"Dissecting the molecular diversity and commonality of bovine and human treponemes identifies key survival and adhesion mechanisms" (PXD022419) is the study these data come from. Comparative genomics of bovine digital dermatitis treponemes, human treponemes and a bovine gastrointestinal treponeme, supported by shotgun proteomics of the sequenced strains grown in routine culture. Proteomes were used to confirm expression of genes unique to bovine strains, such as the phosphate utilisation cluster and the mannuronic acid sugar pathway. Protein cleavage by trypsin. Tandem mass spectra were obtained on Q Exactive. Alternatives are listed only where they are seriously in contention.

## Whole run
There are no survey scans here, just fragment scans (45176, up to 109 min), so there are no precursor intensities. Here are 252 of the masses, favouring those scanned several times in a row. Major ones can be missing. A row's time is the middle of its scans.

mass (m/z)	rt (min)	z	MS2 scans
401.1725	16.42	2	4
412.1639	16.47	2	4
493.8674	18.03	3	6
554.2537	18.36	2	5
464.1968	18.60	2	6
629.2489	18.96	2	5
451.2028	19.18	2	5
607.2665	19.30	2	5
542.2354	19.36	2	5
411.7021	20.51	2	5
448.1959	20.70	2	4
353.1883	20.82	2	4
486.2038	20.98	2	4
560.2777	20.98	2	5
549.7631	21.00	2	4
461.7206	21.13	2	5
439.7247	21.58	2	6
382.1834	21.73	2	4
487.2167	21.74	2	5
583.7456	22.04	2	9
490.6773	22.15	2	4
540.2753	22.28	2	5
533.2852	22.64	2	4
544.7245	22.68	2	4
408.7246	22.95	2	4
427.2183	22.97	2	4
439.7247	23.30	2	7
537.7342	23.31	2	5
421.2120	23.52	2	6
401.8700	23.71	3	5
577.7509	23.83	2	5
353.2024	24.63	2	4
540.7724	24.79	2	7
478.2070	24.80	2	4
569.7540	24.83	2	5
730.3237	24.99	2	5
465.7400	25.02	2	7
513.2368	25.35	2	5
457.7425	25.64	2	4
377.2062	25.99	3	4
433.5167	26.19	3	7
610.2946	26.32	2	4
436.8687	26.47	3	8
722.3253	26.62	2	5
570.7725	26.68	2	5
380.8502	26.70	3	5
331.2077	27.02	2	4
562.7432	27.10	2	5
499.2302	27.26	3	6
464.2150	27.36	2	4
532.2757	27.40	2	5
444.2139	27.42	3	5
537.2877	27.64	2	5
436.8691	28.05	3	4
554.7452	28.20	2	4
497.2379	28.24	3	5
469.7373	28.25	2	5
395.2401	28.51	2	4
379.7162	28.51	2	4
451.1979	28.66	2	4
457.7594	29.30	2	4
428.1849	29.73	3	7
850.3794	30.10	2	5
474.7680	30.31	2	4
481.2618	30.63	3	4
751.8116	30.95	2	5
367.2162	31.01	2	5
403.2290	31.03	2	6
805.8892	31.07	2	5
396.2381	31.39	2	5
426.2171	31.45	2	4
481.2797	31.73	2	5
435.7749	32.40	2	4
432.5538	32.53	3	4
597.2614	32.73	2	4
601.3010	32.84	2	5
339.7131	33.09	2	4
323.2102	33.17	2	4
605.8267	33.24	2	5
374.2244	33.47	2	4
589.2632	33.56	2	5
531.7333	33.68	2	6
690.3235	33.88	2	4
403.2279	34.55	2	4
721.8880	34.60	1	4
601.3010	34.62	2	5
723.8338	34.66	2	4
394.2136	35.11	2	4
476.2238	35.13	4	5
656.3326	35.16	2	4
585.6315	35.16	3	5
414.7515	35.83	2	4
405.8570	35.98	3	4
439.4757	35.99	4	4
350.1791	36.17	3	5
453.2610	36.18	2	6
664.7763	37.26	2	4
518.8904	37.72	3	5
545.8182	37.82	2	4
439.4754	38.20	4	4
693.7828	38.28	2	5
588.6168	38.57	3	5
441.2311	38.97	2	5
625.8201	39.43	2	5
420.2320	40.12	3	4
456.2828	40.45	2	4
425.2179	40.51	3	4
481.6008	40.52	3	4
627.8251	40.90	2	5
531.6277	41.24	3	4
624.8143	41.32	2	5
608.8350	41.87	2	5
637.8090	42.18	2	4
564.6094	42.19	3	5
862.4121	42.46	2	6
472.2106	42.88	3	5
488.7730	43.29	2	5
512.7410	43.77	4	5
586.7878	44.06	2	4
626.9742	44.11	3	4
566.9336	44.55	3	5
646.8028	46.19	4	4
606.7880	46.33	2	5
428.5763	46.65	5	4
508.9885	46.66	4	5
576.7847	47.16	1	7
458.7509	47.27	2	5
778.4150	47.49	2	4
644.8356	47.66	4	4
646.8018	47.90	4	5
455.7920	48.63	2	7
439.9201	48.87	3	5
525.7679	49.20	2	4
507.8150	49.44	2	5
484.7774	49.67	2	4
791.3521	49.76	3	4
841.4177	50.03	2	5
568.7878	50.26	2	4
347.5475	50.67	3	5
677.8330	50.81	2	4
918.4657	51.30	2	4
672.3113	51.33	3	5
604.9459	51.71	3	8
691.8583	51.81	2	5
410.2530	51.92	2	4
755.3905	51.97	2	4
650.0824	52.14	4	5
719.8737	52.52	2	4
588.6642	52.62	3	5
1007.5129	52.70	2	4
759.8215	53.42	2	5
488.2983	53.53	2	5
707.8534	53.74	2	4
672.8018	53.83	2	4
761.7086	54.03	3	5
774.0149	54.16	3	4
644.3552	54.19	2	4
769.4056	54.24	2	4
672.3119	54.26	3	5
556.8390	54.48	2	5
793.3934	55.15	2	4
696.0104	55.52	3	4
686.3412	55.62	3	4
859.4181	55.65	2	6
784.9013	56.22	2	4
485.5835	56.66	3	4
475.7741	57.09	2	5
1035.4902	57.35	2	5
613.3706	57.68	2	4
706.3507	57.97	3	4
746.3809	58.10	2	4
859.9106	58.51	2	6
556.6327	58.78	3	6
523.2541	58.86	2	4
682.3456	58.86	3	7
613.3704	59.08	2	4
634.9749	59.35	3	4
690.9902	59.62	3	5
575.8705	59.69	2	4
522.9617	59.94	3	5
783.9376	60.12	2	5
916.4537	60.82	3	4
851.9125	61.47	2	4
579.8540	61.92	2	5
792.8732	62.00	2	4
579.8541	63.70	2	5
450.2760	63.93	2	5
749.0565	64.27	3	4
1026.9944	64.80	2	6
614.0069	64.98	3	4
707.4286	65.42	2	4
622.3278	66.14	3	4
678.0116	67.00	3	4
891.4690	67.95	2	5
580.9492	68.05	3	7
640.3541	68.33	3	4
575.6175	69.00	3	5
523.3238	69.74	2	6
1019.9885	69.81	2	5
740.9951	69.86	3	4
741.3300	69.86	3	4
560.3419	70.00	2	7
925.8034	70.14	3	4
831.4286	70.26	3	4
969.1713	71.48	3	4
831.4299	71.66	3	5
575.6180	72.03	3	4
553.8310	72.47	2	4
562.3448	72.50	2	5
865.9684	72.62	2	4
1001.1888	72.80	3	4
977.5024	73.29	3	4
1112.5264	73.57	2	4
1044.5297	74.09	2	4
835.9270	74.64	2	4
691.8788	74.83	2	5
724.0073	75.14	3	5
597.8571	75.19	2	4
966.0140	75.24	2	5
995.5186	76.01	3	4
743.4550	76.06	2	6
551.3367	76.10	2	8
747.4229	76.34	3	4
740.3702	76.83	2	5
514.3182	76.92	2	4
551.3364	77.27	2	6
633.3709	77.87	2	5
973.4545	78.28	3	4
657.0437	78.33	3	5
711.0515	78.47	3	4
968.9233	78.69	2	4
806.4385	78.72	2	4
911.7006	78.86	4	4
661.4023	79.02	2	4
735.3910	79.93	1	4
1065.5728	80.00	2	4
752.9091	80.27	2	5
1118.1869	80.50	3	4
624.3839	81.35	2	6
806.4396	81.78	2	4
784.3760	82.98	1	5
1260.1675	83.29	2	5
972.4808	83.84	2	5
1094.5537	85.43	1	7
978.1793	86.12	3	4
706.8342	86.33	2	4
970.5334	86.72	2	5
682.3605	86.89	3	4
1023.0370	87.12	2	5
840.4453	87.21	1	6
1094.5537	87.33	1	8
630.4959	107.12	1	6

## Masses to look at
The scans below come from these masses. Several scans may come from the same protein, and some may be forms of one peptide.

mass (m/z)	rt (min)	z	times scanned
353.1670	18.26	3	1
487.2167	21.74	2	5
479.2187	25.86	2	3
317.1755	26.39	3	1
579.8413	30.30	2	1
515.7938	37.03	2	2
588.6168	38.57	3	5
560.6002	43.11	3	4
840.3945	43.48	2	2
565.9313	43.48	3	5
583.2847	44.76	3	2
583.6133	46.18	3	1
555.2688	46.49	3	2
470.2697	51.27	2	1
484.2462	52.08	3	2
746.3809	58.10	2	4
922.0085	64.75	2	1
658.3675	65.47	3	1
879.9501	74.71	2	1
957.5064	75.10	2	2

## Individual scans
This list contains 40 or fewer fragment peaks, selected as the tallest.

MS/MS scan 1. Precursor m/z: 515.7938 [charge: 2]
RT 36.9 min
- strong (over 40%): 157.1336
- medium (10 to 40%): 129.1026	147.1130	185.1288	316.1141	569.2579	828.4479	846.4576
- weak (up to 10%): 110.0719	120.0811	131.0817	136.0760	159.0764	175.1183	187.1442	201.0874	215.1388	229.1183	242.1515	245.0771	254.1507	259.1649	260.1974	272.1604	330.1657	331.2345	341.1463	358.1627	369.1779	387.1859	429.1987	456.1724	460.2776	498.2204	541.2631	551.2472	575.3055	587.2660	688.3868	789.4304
Labelled peaks: 129.10 y1-H2O; 131.08 internal GT-CO; 147.11 y1; 157.13 a2; 159.08 internal GT; 185.13 b2; 187.14 internal TL-CO; 201.09 internal EA; 215.14 internal TL; 229.12 internal LD; 242.15 b3; 245.08 internal DE; 254.15 internal IGT-H2O; 260.20 y2; 272.16 internal IGT; 316.11 internal DEA; 330.17 internal TLD; 331.23 y3; 358.16 internal LDE; 387.19 internal GTLD; 429.20 internal LDEA; 460.28 y4; 575.31 y5; 688.39 y6; 789.43 y7; 828.45 y8-H2O; 846.46 y8
Top candidate: AIGTLDEAIK (very low, 35%) or AIGTIDEAIK (very low, 35%) or AIGTIDEALK (very low, 15%) or AIGTLDEALK (very low, 15%)
Leucine and isoleucine cannot be told apart here.
Source protein: Flagellin (HMPREF9195_01236, A0AA87NQR5, Treponema medium)

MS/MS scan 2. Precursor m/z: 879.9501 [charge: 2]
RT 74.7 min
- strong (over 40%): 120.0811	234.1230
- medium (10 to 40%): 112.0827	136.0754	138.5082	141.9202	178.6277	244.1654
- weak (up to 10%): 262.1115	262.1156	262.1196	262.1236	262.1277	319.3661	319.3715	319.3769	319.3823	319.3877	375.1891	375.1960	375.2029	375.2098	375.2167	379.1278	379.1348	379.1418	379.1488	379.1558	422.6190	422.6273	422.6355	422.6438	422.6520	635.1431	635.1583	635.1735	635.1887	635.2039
Labelled peaks: no assignments
Top candidate: unknown

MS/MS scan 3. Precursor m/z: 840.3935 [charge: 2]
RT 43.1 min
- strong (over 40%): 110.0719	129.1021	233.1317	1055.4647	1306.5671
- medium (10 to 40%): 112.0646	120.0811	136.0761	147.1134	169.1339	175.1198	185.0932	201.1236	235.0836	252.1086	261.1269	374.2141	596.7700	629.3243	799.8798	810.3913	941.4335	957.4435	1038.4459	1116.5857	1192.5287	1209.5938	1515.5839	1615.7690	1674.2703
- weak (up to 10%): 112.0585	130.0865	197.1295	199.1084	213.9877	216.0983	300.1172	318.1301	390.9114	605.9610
Labelled peaks: 110.07 immonium H; 120.08 immonium F; 175.12 y1; 197.13 b2-CH4SO; 233.13 a2; 252.11 internal NH; 261.13 b2; 374.21 b3; 596.77 y10 2+; 810.39 y7; 941.43 y8; 957.44 b8; 1038.45 y9-NH3; 1055.46 y9; 1192.53 y10; 1306.57 b11
Top candidate: M(ox)IINHNMSAMFAQR (high, 99%)
Source protein: Flagellin (HMPREF9195_01236, A0AA87NQR5, Treponema medium)

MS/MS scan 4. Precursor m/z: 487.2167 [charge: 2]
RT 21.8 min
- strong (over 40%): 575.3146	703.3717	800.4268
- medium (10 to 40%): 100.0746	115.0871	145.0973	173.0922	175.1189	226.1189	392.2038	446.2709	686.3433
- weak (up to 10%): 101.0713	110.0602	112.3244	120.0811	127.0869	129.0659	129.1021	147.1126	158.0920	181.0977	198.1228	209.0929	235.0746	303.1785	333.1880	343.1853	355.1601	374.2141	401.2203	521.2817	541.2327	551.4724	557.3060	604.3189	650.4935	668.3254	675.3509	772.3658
Labelled peaks: 101.07 immonium Q; 120.08 immonium F; 158.09 y1-NH3; 175.12 y1; 235.07 b2; 303.18 y2; 374.21 y3; 521.28 y4; 604.32 y5-CH4SO; 668.33 y5
Top candidate: M(ox)SAM(ox)FAQR (fairly high, 90%)
Source protein: Flagellin (HMPREF9195_01236, A0AA87NQR5, Treponema medium)
Probable co-eluting peptide: ATPQELSAR, charge 2, m/z 486.76; its peaks: 173.09 b2; 333.19 y3; 446.27 y4; 575.31 y5; 703.37 y6; 800.43 y7

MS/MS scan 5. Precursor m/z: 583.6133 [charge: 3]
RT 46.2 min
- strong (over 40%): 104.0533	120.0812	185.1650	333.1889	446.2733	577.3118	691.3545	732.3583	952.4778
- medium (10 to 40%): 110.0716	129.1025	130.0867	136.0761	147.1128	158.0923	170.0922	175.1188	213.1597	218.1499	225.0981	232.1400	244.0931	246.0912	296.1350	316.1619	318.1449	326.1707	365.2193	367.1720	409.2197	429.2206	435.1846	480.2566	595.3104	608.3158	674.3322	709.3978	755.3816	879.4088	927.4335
Labelled peaks: 104.05 immonium M; 110.07 immonium H; 120.08 immonium F; 158.09 y1-NH3; 175.12 y1; 225.10 internal SH; 232.14 y2; 246.09 internal MN; 296.14 internal ASH; 316.16 y3-NH3; 333.19 y3; 367.17 internal ASHA; 409.22 b4; 446.27 y4; 480.26 b5; 577.31 y5; 608.32 b6; 674.33 y6-NH3; 691.35 y6; 755.38 b7; 879.41 y8; 927.43 b9
Top candidate: IASHAQFN(deam)GMNMLTGR (high, 98%)
Source protein: Flagellin (HMPREF9195_01236, A0AA87NQR5, Treponema medium)

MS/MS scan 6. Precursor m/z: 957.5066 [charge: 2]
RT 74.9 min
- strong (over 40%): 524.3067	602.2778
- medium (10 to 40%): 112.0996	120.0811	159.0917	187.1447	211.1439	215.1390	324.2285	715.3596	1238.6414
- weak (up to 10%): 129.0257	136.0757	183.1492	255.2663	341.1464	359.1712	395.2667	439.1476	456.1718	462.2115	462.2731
Labelled peaks: 120.08 immonium F; 159.09 immonium W; 183.15 internal PL-CO; 187.14 a2; 211.14 internal PL; 215.14 b2; 324.23 internal PLL; 341.15 internal PNE; 395.27 internal PLLA; 456.17 internal PNED; 462.21 internal AGFW; 524.31 internal PLLAE; 602.28 y5; 715.36 y6; 1238.64 y11
Top candidate: TIAGFWPLLAEIPNEDK (low, 45%) or TLAGFWPLIAEIPNEDK (low, 45%)
Leucine and isoleucine cannot be told apart here.
Source protein: Mannosylglycerate hydrolase MGH1-like glycoside hydrolase domain-containing protein (HMPREF9195_00575, A0AA87NNN8, Treponema medium)

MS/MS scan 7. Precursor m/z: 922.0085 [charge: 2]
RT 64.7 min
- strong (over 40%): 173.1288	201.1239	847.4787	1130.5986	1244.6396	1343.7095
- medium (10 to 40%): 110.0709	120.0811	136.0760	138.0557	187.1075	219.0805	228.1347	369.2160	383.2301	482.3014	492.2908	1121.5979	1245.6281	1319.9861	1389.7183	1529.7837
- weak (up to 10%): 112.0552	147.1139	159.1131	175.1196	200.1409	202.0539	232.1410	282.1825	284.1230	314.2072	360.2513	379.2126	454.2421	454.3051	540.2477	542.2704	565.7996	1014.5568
Labelled peaks: 120.08 immonium F; 159.11 internal SV-CO; 173.13 a2; 175.12 y1; 187.11 internal SV; 200.14 internal QV-CO; 201.12 b2; 228.13 internal QV; 232.14 y2; 284.12 internal PAD; 314.21 b3; 379.21 y3; 383.23 b4-H2O; 482.30 b5-H2O; 492.29 y4; 565.80 y10 2+; 847.48 y7; 1130.60 y10; 1244.64 y11; 1343.71 y12
Top candidate: SLLSVVNPADQQVLFGR (high, 99%)
Source protein: ParB family partitioning protein (TPE_1032, S5ZZ76, Treponema pedis)

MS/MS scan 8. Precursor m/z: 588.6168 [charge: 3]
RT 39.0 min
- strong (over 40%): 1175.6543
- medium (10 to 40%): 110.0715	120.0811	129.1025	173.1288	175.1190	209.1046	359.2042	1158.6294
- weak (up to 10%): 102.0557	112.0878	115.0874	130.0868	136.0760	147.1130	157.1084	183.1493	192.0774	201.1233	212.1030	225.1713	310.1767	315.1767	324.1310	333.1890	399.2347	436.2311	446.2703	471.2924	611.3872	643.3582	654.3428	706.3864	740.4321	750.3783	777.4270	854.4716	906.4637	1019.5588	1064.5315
Labelled peaks: 110.07 immonium H; 112.09 immonium R-NH3; 120.08 immonium F; 157.11 y1-H2O; 175.12 y1; 315.18 y3-H2O; 333.19 y3; 446.27 y4
Top candidate: IASHAQFNGM(ox)NMLTGR (low, 40%) or IASHAQFNGMNM(ox)LTGR (very low, 20%)
The fragments leave the site open.
Source protein: Flagellin (HMPREF9195_01236, A0AA87NQR5, Treponema medium), if the peptide is right
Probable co-eluting peptide: RIELVENFR, charge 2, m/z 588.33; its peaks: 399.23 b3; 436.23 y3; 611.39 b5; 740.43 b6; 777.43 y6; 854.47 b7; 906.46 y7; 1019.56 y8

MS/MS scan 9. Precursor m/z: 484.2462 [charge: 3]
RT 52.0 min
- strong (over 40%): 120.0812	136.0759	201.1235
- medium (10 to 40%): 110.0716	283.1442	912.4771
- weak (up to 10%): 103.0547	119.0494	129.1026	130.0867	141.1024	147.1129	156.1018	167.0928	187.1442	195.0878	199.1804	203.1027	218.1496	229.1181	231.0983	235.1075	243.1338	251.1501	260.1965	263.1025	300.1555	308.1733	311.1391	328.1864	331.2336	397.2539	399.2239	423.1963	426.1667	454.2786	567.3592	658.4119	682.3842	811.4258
Labelled peaks: 110.07 immonium H; 120.08 immonium F; 129.10 y1-H2O; 130.09 y1-NH3; 136.08 immonium Y; 147.11 y1; 167.09 internal GH-CO; 195.09 internal GH; 201.12 internal DI-CO; 203.10 internal TE-CO; 229.12 internal DI; 231.10 internal TE; 235.11 internal FD-CO; 251.15 internal HL; 260.20 y2; 263.10 internal FD; 283.14 a2; 308.17 internal LGH; 311.14 b2; 397.25 y3; 423.20 internal DLGH; 426.17 b3; 454.28 y4; 567.36 y5; 682.38 y6; 811.43 y7; 912.48 y8
Top candidate: YFDITEDLGHLK (high, 99%)
Source protein: Glutaredoxin domain-containing protein (TPE_1134, S5ZU01, Treponema pedis)

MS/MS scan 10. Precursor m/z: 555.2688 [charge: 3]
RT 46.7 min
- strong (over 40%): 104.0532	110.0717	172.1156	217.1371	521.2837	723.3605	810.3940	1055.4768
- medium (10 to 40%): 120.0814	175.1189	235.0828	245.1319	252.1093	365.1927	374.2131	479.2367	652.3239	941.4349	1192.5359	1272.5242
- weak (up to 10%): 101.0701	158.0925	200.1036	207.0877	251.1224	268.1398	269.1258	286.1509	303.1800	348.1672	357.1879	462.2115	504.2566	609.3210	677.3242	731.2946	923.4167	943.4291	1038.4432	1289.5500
Compared with scan 3, this peptide measures about 15.99 Da lighter. The peaks in common include scan 3's y1, y7, y9 and y10. Shifted by that mass: that scan's b2 to 245.13, b8 to 941.43.
Labelled peaks: 101.07 immonium Q; 104.05 immonium M; 110.07 immonium H; 120.08 immonium F; 158.09 y1-NH3; 175.12 y1; 200.10 internal AQ; 217.14 a2; 245.13 b2; 252.11 internal NH; 286.15 y2-NH3; 303.18 y2; 357.19 y3-NH3; 365.19 internal INH; 374.21 y3; 462.21 b8-H2O 2+; 479.24 internal INHN; 504.26 y4-NH3; 521.28 y4; 609.32 b5; 652.32 y5; 723.36 b6; 810.39 y7; 923.42 b8-H2O; 941.43 b8; 1038.44 y9-NH3; 1055.48 y9; 1192.54 y10; 1289.55 y11-NH3
Top candidate: MIINHNMSAMFAQR (high, 99%)
Source protein: Flagellin (HMPREF9195_01236, A0AA87NQR5, Treponema medium)

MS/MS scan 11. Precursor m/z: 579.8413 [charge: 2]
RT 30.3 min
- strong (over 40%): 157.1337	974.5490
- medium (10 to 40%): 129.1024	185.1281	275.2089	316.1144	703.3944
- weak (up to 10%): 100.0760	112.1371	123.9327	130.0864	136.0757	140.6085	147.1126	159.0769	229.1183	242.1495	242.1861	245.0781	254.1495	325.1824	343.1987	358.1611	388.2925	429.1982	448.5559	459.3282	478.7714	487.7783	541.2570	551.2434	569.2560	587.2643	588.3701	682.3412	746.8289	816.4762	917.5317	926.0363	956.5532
Labelled peaks: 129.10 y1-H2O; 130.09 y1-NH3; 147.11 y1; 157.13 a2; 159.08 internal GT; 185.13 b2; 229.12 internal LD; 242.15 b3; 242.19 internal IK; 245.08 internal DE; 275.21 y2; 316.11 internal DEA; 343.20 b4; 358.16 internal LDE; 388.29 y3; 429.20 internal LDEA; 459.33 y4; 478.77 y9-H2O 2+; 487.78 y9 2+; 588.37 y5; 682.34 b7-H2O; 703.39 y6; 816.48 y7; 917.53 y8; 974.55 y9
Top candidate: AIGTLDEAIKK (very low, 35%) or AIGTIDEAIKK (very low, 35%) or AIGTIDEALKK (very low, 15%) or AIGTLDEALKK (very low, 15%)
Leucine and isoleucine cannot be told apart here.
Source protein: Flagellin (HMPREF9195_01236, A0AA87NQR5, Treponema medium)

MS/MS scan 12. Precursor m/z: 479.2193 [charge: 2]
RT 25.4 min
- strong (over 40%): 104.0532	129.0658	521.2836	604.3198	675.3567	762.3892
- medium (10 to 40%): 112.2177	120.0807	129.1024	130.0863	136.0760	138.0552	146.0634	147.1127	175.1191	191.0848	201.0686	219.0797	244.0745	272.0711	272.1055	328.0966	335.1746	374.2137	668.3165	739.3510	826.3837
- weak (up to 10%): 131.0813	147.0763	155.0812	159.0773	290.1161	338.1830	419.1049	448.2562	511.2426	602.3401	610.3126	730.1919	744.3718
Relative to scan 4, this peptide measures about 15.99 Da lighter. Recurring here: that scan's y1, y3, y4 and y5. Moved by the same mass: that scan's b2 to 219.08.
Labelled peaks: 104.05 immonium M; 120.08 immonium F; 175.12 y1; 191.08 a2; 201.07 b2-H2O; 219.08 b2; 272.11 b3-H2O; 290.12 b3; 374.21 y3; 521.28 y4; 604.32 y5-CH4SO; 668.32 y5; 675.36 y6-CH4SO; 739.35 y6; 762.39 y7-CH4SO; 826.38 y7
Top candidate: MSAM(ox)FAQR (high, 99%)
Source protein: Flagellin (HMPREF9195_01236, A0AA87NQR5, Treponema medium)

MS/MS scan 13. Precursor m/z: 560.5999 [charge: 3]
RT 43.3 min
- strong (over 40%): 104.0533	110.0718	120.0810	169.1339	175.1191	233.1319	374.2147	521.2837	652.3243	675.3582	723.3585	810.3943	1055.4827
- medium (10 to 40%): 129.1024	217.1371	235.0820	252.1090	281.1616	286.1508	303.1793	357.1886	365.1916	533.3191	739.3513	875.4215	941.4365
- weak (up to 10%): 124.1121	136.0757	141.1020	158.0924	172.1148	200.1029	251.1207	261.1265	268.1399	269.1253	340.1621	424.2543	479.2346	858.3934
The same neutral mass as scan 3, at another charge and at about the same time. Recurring here: that scan's b2, b3, y1, y7, y8 and y9.
Labelled peaks: 104.05 immonium M; 110.07 immonium H; 120.08 immonium F; 158.09 y1-NH3; 175.12 y1; 200.10 internal AQ; 233.13 a2; 252.11 internal NH; 261.13 b2; 286.15 y2-NH3; 303.18 y2; 357.19 y3-NH3; 365.19 internal INH; 374.21 b3; 424.25 b4-CH4SO; 479.23 internal INHN; 521.28 y4; 652.32 y5; 675.36 b6-CH4SO; 723.36 y6; 739.35 b6; 810.39 y7; 941.44 y8; 1055.48 y9
Top candidate: M(ox)IINHNMSAMFAQR (high, 99%)
Source protein: Flagellin (HMPREF9195_01236, A0AA87NQR5, Treponema medium)

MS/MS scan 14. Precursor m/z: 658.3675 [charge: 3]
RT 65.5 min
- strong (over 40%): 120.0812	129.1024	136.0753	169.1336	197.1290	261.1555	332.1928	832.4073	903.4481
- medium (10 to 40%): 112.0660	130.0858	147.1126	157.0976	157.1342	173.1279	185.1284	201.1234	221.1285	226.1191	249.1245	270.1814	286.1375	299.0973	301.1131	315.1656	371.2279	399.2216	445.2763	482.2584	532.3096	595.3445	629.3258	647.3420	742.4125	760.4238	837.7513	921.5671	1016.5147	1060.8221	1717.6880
Labelled peaks: no assignments
Top candidate: no reliable match
Several fragments fit a peptide of similar m/z: LGVEITFPVIAANDSIANK, charge 3, m/z 658.03; its peaks: 147.11 y1; 261.16 y2; 270.18 b3; 332.19 y3; 399.22 b4; 445.28 y4; 532.31 y5; 760.42 b7; 903.45 y9

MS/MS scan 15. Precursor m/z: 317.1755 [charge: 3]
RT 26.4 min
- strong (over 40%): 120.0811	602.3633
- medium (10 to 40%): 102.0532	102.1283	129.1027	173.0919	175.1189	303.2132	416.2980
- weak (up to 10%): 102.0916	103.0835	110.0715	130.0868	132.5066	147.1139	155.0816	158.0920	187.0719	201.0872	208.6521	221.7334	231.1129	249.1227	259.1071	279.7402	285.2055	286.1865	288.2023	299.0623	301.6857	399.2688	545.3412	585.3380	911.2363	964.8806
Labelled peaks: 120.08 immonium F; 158.09 y1-NH3; 173.09 a2; 175.12 y1; 187.07 internal GE; 201.09 b2; 208.65 y3 2+; 285.21 y2-H2O; 286.19 y2-NH3; 301.69 y5 2+; 303.21 y2; 399.27 y3-NH3; 416.30 y3; 545.34 y4; 585.34 y5-NH3; 602.36 y5
Top candidate: AEFGELKR (high, 99%)
Source protein: Glutaredoxin domain-containing protein (TPE_1134, S5ZU01, Treponema pedis)

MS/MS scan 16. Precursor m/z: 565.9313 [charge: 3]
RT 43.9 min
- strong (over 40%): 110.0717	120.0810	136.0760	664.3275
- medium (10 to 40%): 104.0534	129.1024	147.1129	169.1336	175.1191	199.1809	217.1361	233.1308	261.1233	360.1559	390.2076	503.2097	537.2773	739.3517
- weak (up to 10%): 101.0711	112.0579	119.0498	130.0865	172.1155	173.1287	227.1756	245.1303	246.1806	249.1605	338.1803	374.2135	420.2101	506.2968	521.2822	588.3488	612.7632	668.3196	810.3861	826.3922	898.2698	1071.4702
Relative to scan 13, the neutral mass is about 15.99 Da heavier. Shared peaks include scan 13's y1 and y4. Moved by the same mass: that scan's y5 to 668.32, y6 to 739.35, y7 to 826.39.
Labelled peaks: 101.07 immonium Q; 104.05 immonium M; 110.07 immonium H; 120.08 immonium F; 175.12 y1; 217.14 a2; 245.13 b2; 374.21 y3; 521.28 y4; 612.76 y10 2+; 668.32 y5; 739.35 y6; 826.39 y7
Top candidate: MIINHNM(ox)SAM(ox)FAQR (low, 55%) or M(ox)IINHNMSAM(ox)FAQR (low, 40%)
The fragments leave the site open.
Source protein: Flagellin (HMPREF9195_01236, A0AA87NQR5, Treponema medium)

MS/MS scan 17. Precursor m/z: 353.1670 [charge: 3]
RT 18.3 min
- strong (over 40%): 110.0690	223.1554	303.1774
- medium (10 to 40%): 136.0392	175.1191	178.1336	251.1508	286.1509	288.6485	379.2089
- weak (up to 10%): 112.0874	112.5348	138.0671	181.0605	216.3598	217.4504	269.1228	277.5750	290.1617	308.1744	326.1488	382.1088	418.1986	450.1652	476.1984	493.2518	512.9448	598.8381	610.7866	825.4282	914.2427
Labelled peaks: 110.07 immonium H; 112.09 immonium R-NH3; 175.12 y1; 223.16 a2; 251.15 b2; 286.15 y2-NH3; 290.16 b3-H2O; 303.18 y2; 308.17 b3; 379.21 b4; 493.25 b5
Top candidate: HIGANM(ox)DQR (high, 99%)
Source protein: Flagellin (HMPREF9195_01236, A0AA87NQR5, Treponema medium)

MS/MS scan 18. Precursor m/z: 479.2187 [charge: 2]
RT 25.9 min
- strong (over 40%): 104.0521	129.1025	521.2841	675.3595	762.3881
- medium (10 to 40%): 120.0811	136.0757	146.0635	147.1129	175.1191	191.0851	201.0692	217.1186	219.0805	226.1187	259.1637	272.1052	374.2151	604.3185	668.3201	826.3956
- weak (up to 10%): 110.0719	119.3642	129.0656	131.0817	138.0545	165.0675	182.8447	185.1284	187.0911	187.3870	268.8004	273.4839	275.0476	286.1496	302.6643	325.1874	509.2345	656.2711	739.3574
The same precursor as scan 12 and at about the same time. The peaks in common include scan 12's b2, y1, y3, y4, y5, y6 and y7.
Labelled peaks: 104.05 immonium M; 120.08 immonium F; 175.12 y1; 191.09 a2; 201.07 b2-H2O; 219.08 b2; 272.11 b3-H2O; 286.15 y2-NH3; 374.22 y3; 521.28 y4; 604.32 y5-CH4SO; 668.32 y5; 675.36 y6-CH4SO; 739.36 y6; 762.39 y7-CH4SO; 826.40 y7
Top candidate: MSAM(ox)FAQR (high, 99%)
Source protein: Flagellin (HMPREF9195_01236, A0AA87NQR5, Treponema medium)

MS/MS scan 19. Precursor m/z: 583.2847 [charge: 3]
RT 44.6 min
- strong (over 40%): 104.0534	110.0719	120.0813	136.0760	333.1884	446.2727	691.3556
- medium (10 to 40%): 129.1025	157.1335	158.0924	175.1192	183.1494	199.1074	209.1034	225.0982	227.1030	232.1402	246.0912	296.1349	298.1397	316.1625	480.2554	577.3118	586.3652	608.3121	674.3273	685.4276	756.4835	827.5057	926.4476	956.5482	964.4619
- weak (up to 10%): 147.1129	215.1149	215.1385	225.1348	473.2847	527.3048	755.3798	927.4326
Relative to scan 5, this peptide measures about 0.99 Da lighter. The peaks in common include scan 5's b6, b7, y1, y2, y3, y4, y5 and y6. Shifted by that mass: scan 5's b9 to 926.45.
Labelled peaks: 104.05 immonium M; 110.07 immonium H; 120.08 immonium F; 157.13 a2; 158.09 y1-NH3; 175.12 y1; 209.10 internal HA; 215.11 y2-NH3; 215.14 internal LT; 225.10 internal SH; 232.14 y2; 246.09 internal MN; 296.13 internal ASH; 316.16 y3-NH3; 333.19 y3; 446.27 y4; 480.26 b5; 577.31 y5; 608.31 b6; 674.33 y6-NH3; 691.36 y6; 755.38 b7; 926.45 b9
Top candidate: IASHAQFNGMNMLTGR (high, 99%)
Source protein: Flagellin (HMPREF9195_01236, A0AA87NQR5, Treponema medium)
Probable co-eluting peptide: LPEAAVIINAR, charge 2, m/z 583.85; its peaks: 473.28 y4; 586.37 y5; 827.51 y8; 956.55 y9

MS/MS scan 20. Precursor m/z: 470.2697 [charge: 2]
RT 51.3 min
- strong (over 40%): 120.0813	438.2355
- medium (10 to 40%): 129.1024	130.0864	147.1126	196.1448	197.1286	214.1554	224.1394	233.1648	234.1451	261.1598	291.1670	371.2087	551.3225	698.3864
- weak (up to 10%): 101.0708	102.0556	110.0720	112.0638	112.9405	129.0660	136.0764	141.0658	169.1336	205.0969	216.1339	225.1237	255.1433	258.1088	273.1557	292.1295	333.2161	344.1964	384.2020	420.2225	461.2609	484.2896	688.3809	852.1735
Labelled peaks: 101.07 a1; 120.08 immonium F; 129.10 y1-H2O; 130.09 y1-NH3; 147.11 y1; 205.10 internal FG; 214.16 a2; 216.13 y2-H2O; 224.14 b2-H2O; 225.12 b2-NH3; 233.16 internal LF-CO; 234.15 y2; 261.16 internal LF; 273.16 y3-H2O; 291.17 y3; 292.13 internal FGS; 371.21 b3-H2O; 420.22 y4-H2O; 438.24 y4; 461.26 parent-H2O 2+; 484.29 b4-H2O; 551.32 y5; 688.38 b6-H2O; 698.39 y6
Top candidate: QLFLFGSK (high, 99%)
Source protein: Glutaredoxin domain-containing protein (TPE_1134, S5ZU01, Treponema pedis)

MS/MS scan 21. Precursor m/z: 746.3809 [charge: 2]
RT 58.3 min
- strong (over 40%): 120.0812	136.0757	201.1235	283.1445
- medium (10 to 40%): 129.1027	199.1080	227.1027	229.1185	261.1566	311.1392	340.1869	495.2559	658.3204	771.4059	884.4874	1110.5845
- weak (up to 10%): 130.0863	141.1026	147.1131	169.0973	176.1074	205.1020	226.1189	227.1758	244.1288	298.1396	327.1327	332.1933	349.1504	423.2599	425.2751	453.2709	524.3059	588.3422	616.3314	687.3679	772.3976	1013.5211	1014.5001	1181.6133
Labelled peaks: 120.08 immonium F; 129.10 y1-H2O; 130.09 y1-NH3; 136.08 immonium Y; 147.11 y1; 201.12 internal DL-CO; 226.12 b2; 229.12 internal DL; 244.13 y2-NH3; 261.16 y2; 658.32 b6
Top candidate: QPGDLFEAYLPNK (fairly high, 90%)
Source protein: a variant or close relative of Mannosylglycerate hydrolase MGH1-like glycoside hydrolase domain-containing protein (HMPREF9195_00575, A0AA87NNN8, Treponema medium)

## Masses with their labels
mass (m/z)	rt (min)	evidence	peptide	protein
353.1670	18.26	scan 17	HIGANM(ox)DQR	Flagellin (A0AA87NQR5)
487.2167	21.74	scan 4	M(ox)SAM(ox)FAQR	Flagellin (A0AA87NQR5)
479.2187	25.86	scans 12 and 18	MSAM(ox)FAQR	Flagellin (A0AA87NQR5)
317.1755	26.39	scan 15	AEFGELKR	Glutaredoxin domain-containing protein (S5ZU01)
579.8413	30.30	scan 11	AIGTLDEAIKK (I or L uncertain)	Flagellin (A0AA87NQR5)
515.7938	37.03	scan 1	AIGTLDEAIK (I or L uncertain)	Flagellin (A0AA87NQR5)
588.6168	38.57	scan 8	IASHAQFNGM(ox)NMLTGR (only a guess)	Flagellin (A0AA87NQR5), if the peptide is right
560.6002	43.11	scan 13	M(ox)IINHNMSAMFAQR	Flagellin (A0AA87NQR5)
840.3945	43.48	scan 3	M(ox)IINHNMSAMFAQR	Flagellin (A0AA87NQR5)
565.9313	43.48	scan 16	MIINHNM(ox)SAM(ox)FAQR (site uncertain)	Flagellin (A0AA87NQR5)
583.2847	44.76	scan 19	IASHAQFNGMNMLTGR	Flagellin (A0AA87NQR5)
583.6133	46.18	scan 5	IASHAQFN(deam)GMNMLTGR	Flagellin (A0AA87NQR5)
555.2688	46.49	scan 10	MIINHNMSAMFAQR	Flagellin (A0AA87NQR5)
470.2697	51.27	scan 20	QLFLFGSK	Glutaredoxin domain-containing protein (S5ZU01)
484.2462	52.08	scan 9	YFDITEDLGHLK	Glutaredoxin domain-containing protein (S5ZU01)
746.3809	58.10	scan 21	QPGDLFEAYLPNK	a variant or close relative of Mannosylglycerate hydrolase MGH1-like glycoside hydrolase domain-containing protein (A0AA87NNN8)
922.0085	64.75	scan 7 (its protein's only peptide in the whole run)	SLLSVVNPADQQVLFGR	ParB family partitioning protein (S5ZZ76) (rests on one peptide)
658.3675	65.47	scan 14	unassigned	-
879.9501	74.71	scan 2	unassigned	-
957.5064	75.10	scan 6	TIAGFWPLLAEIPNEDK (I or L uncertain)	Mannosylglycerate hydrolase MGH1-like glycoside hydrolase domain-containing protein (A0AA87NNN8)

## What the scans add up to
- Scans 1, 3, 4, 5, 10, 11, 12, 13, 16, 17, 18 and 19: 6 peptides of Flagellin (HMPREF9195_01236, A0AA87NQR5, Treponema medium). These scans cover residues 1-14, 124-139, 156-164 and 199-209 of its 286 residues. Scan 8 may belong here too.
- Scans 6 and 21: 2 peptides of Mannosylglycerate hydrolase MGH1-like glycoside hydrolase domain-containing protein (HMPREF9195_00575, A0AA87NNN8, Treponema medium) or of its close relatives.
- Scans 9, 15 and 20: 3 peptides of Glutaredoxin domain-containing protein (TPE_1134, S5ZU01, Treponema pedis). These scans cover residues 5-12, 33-44 and 54-61 of its 91 residues.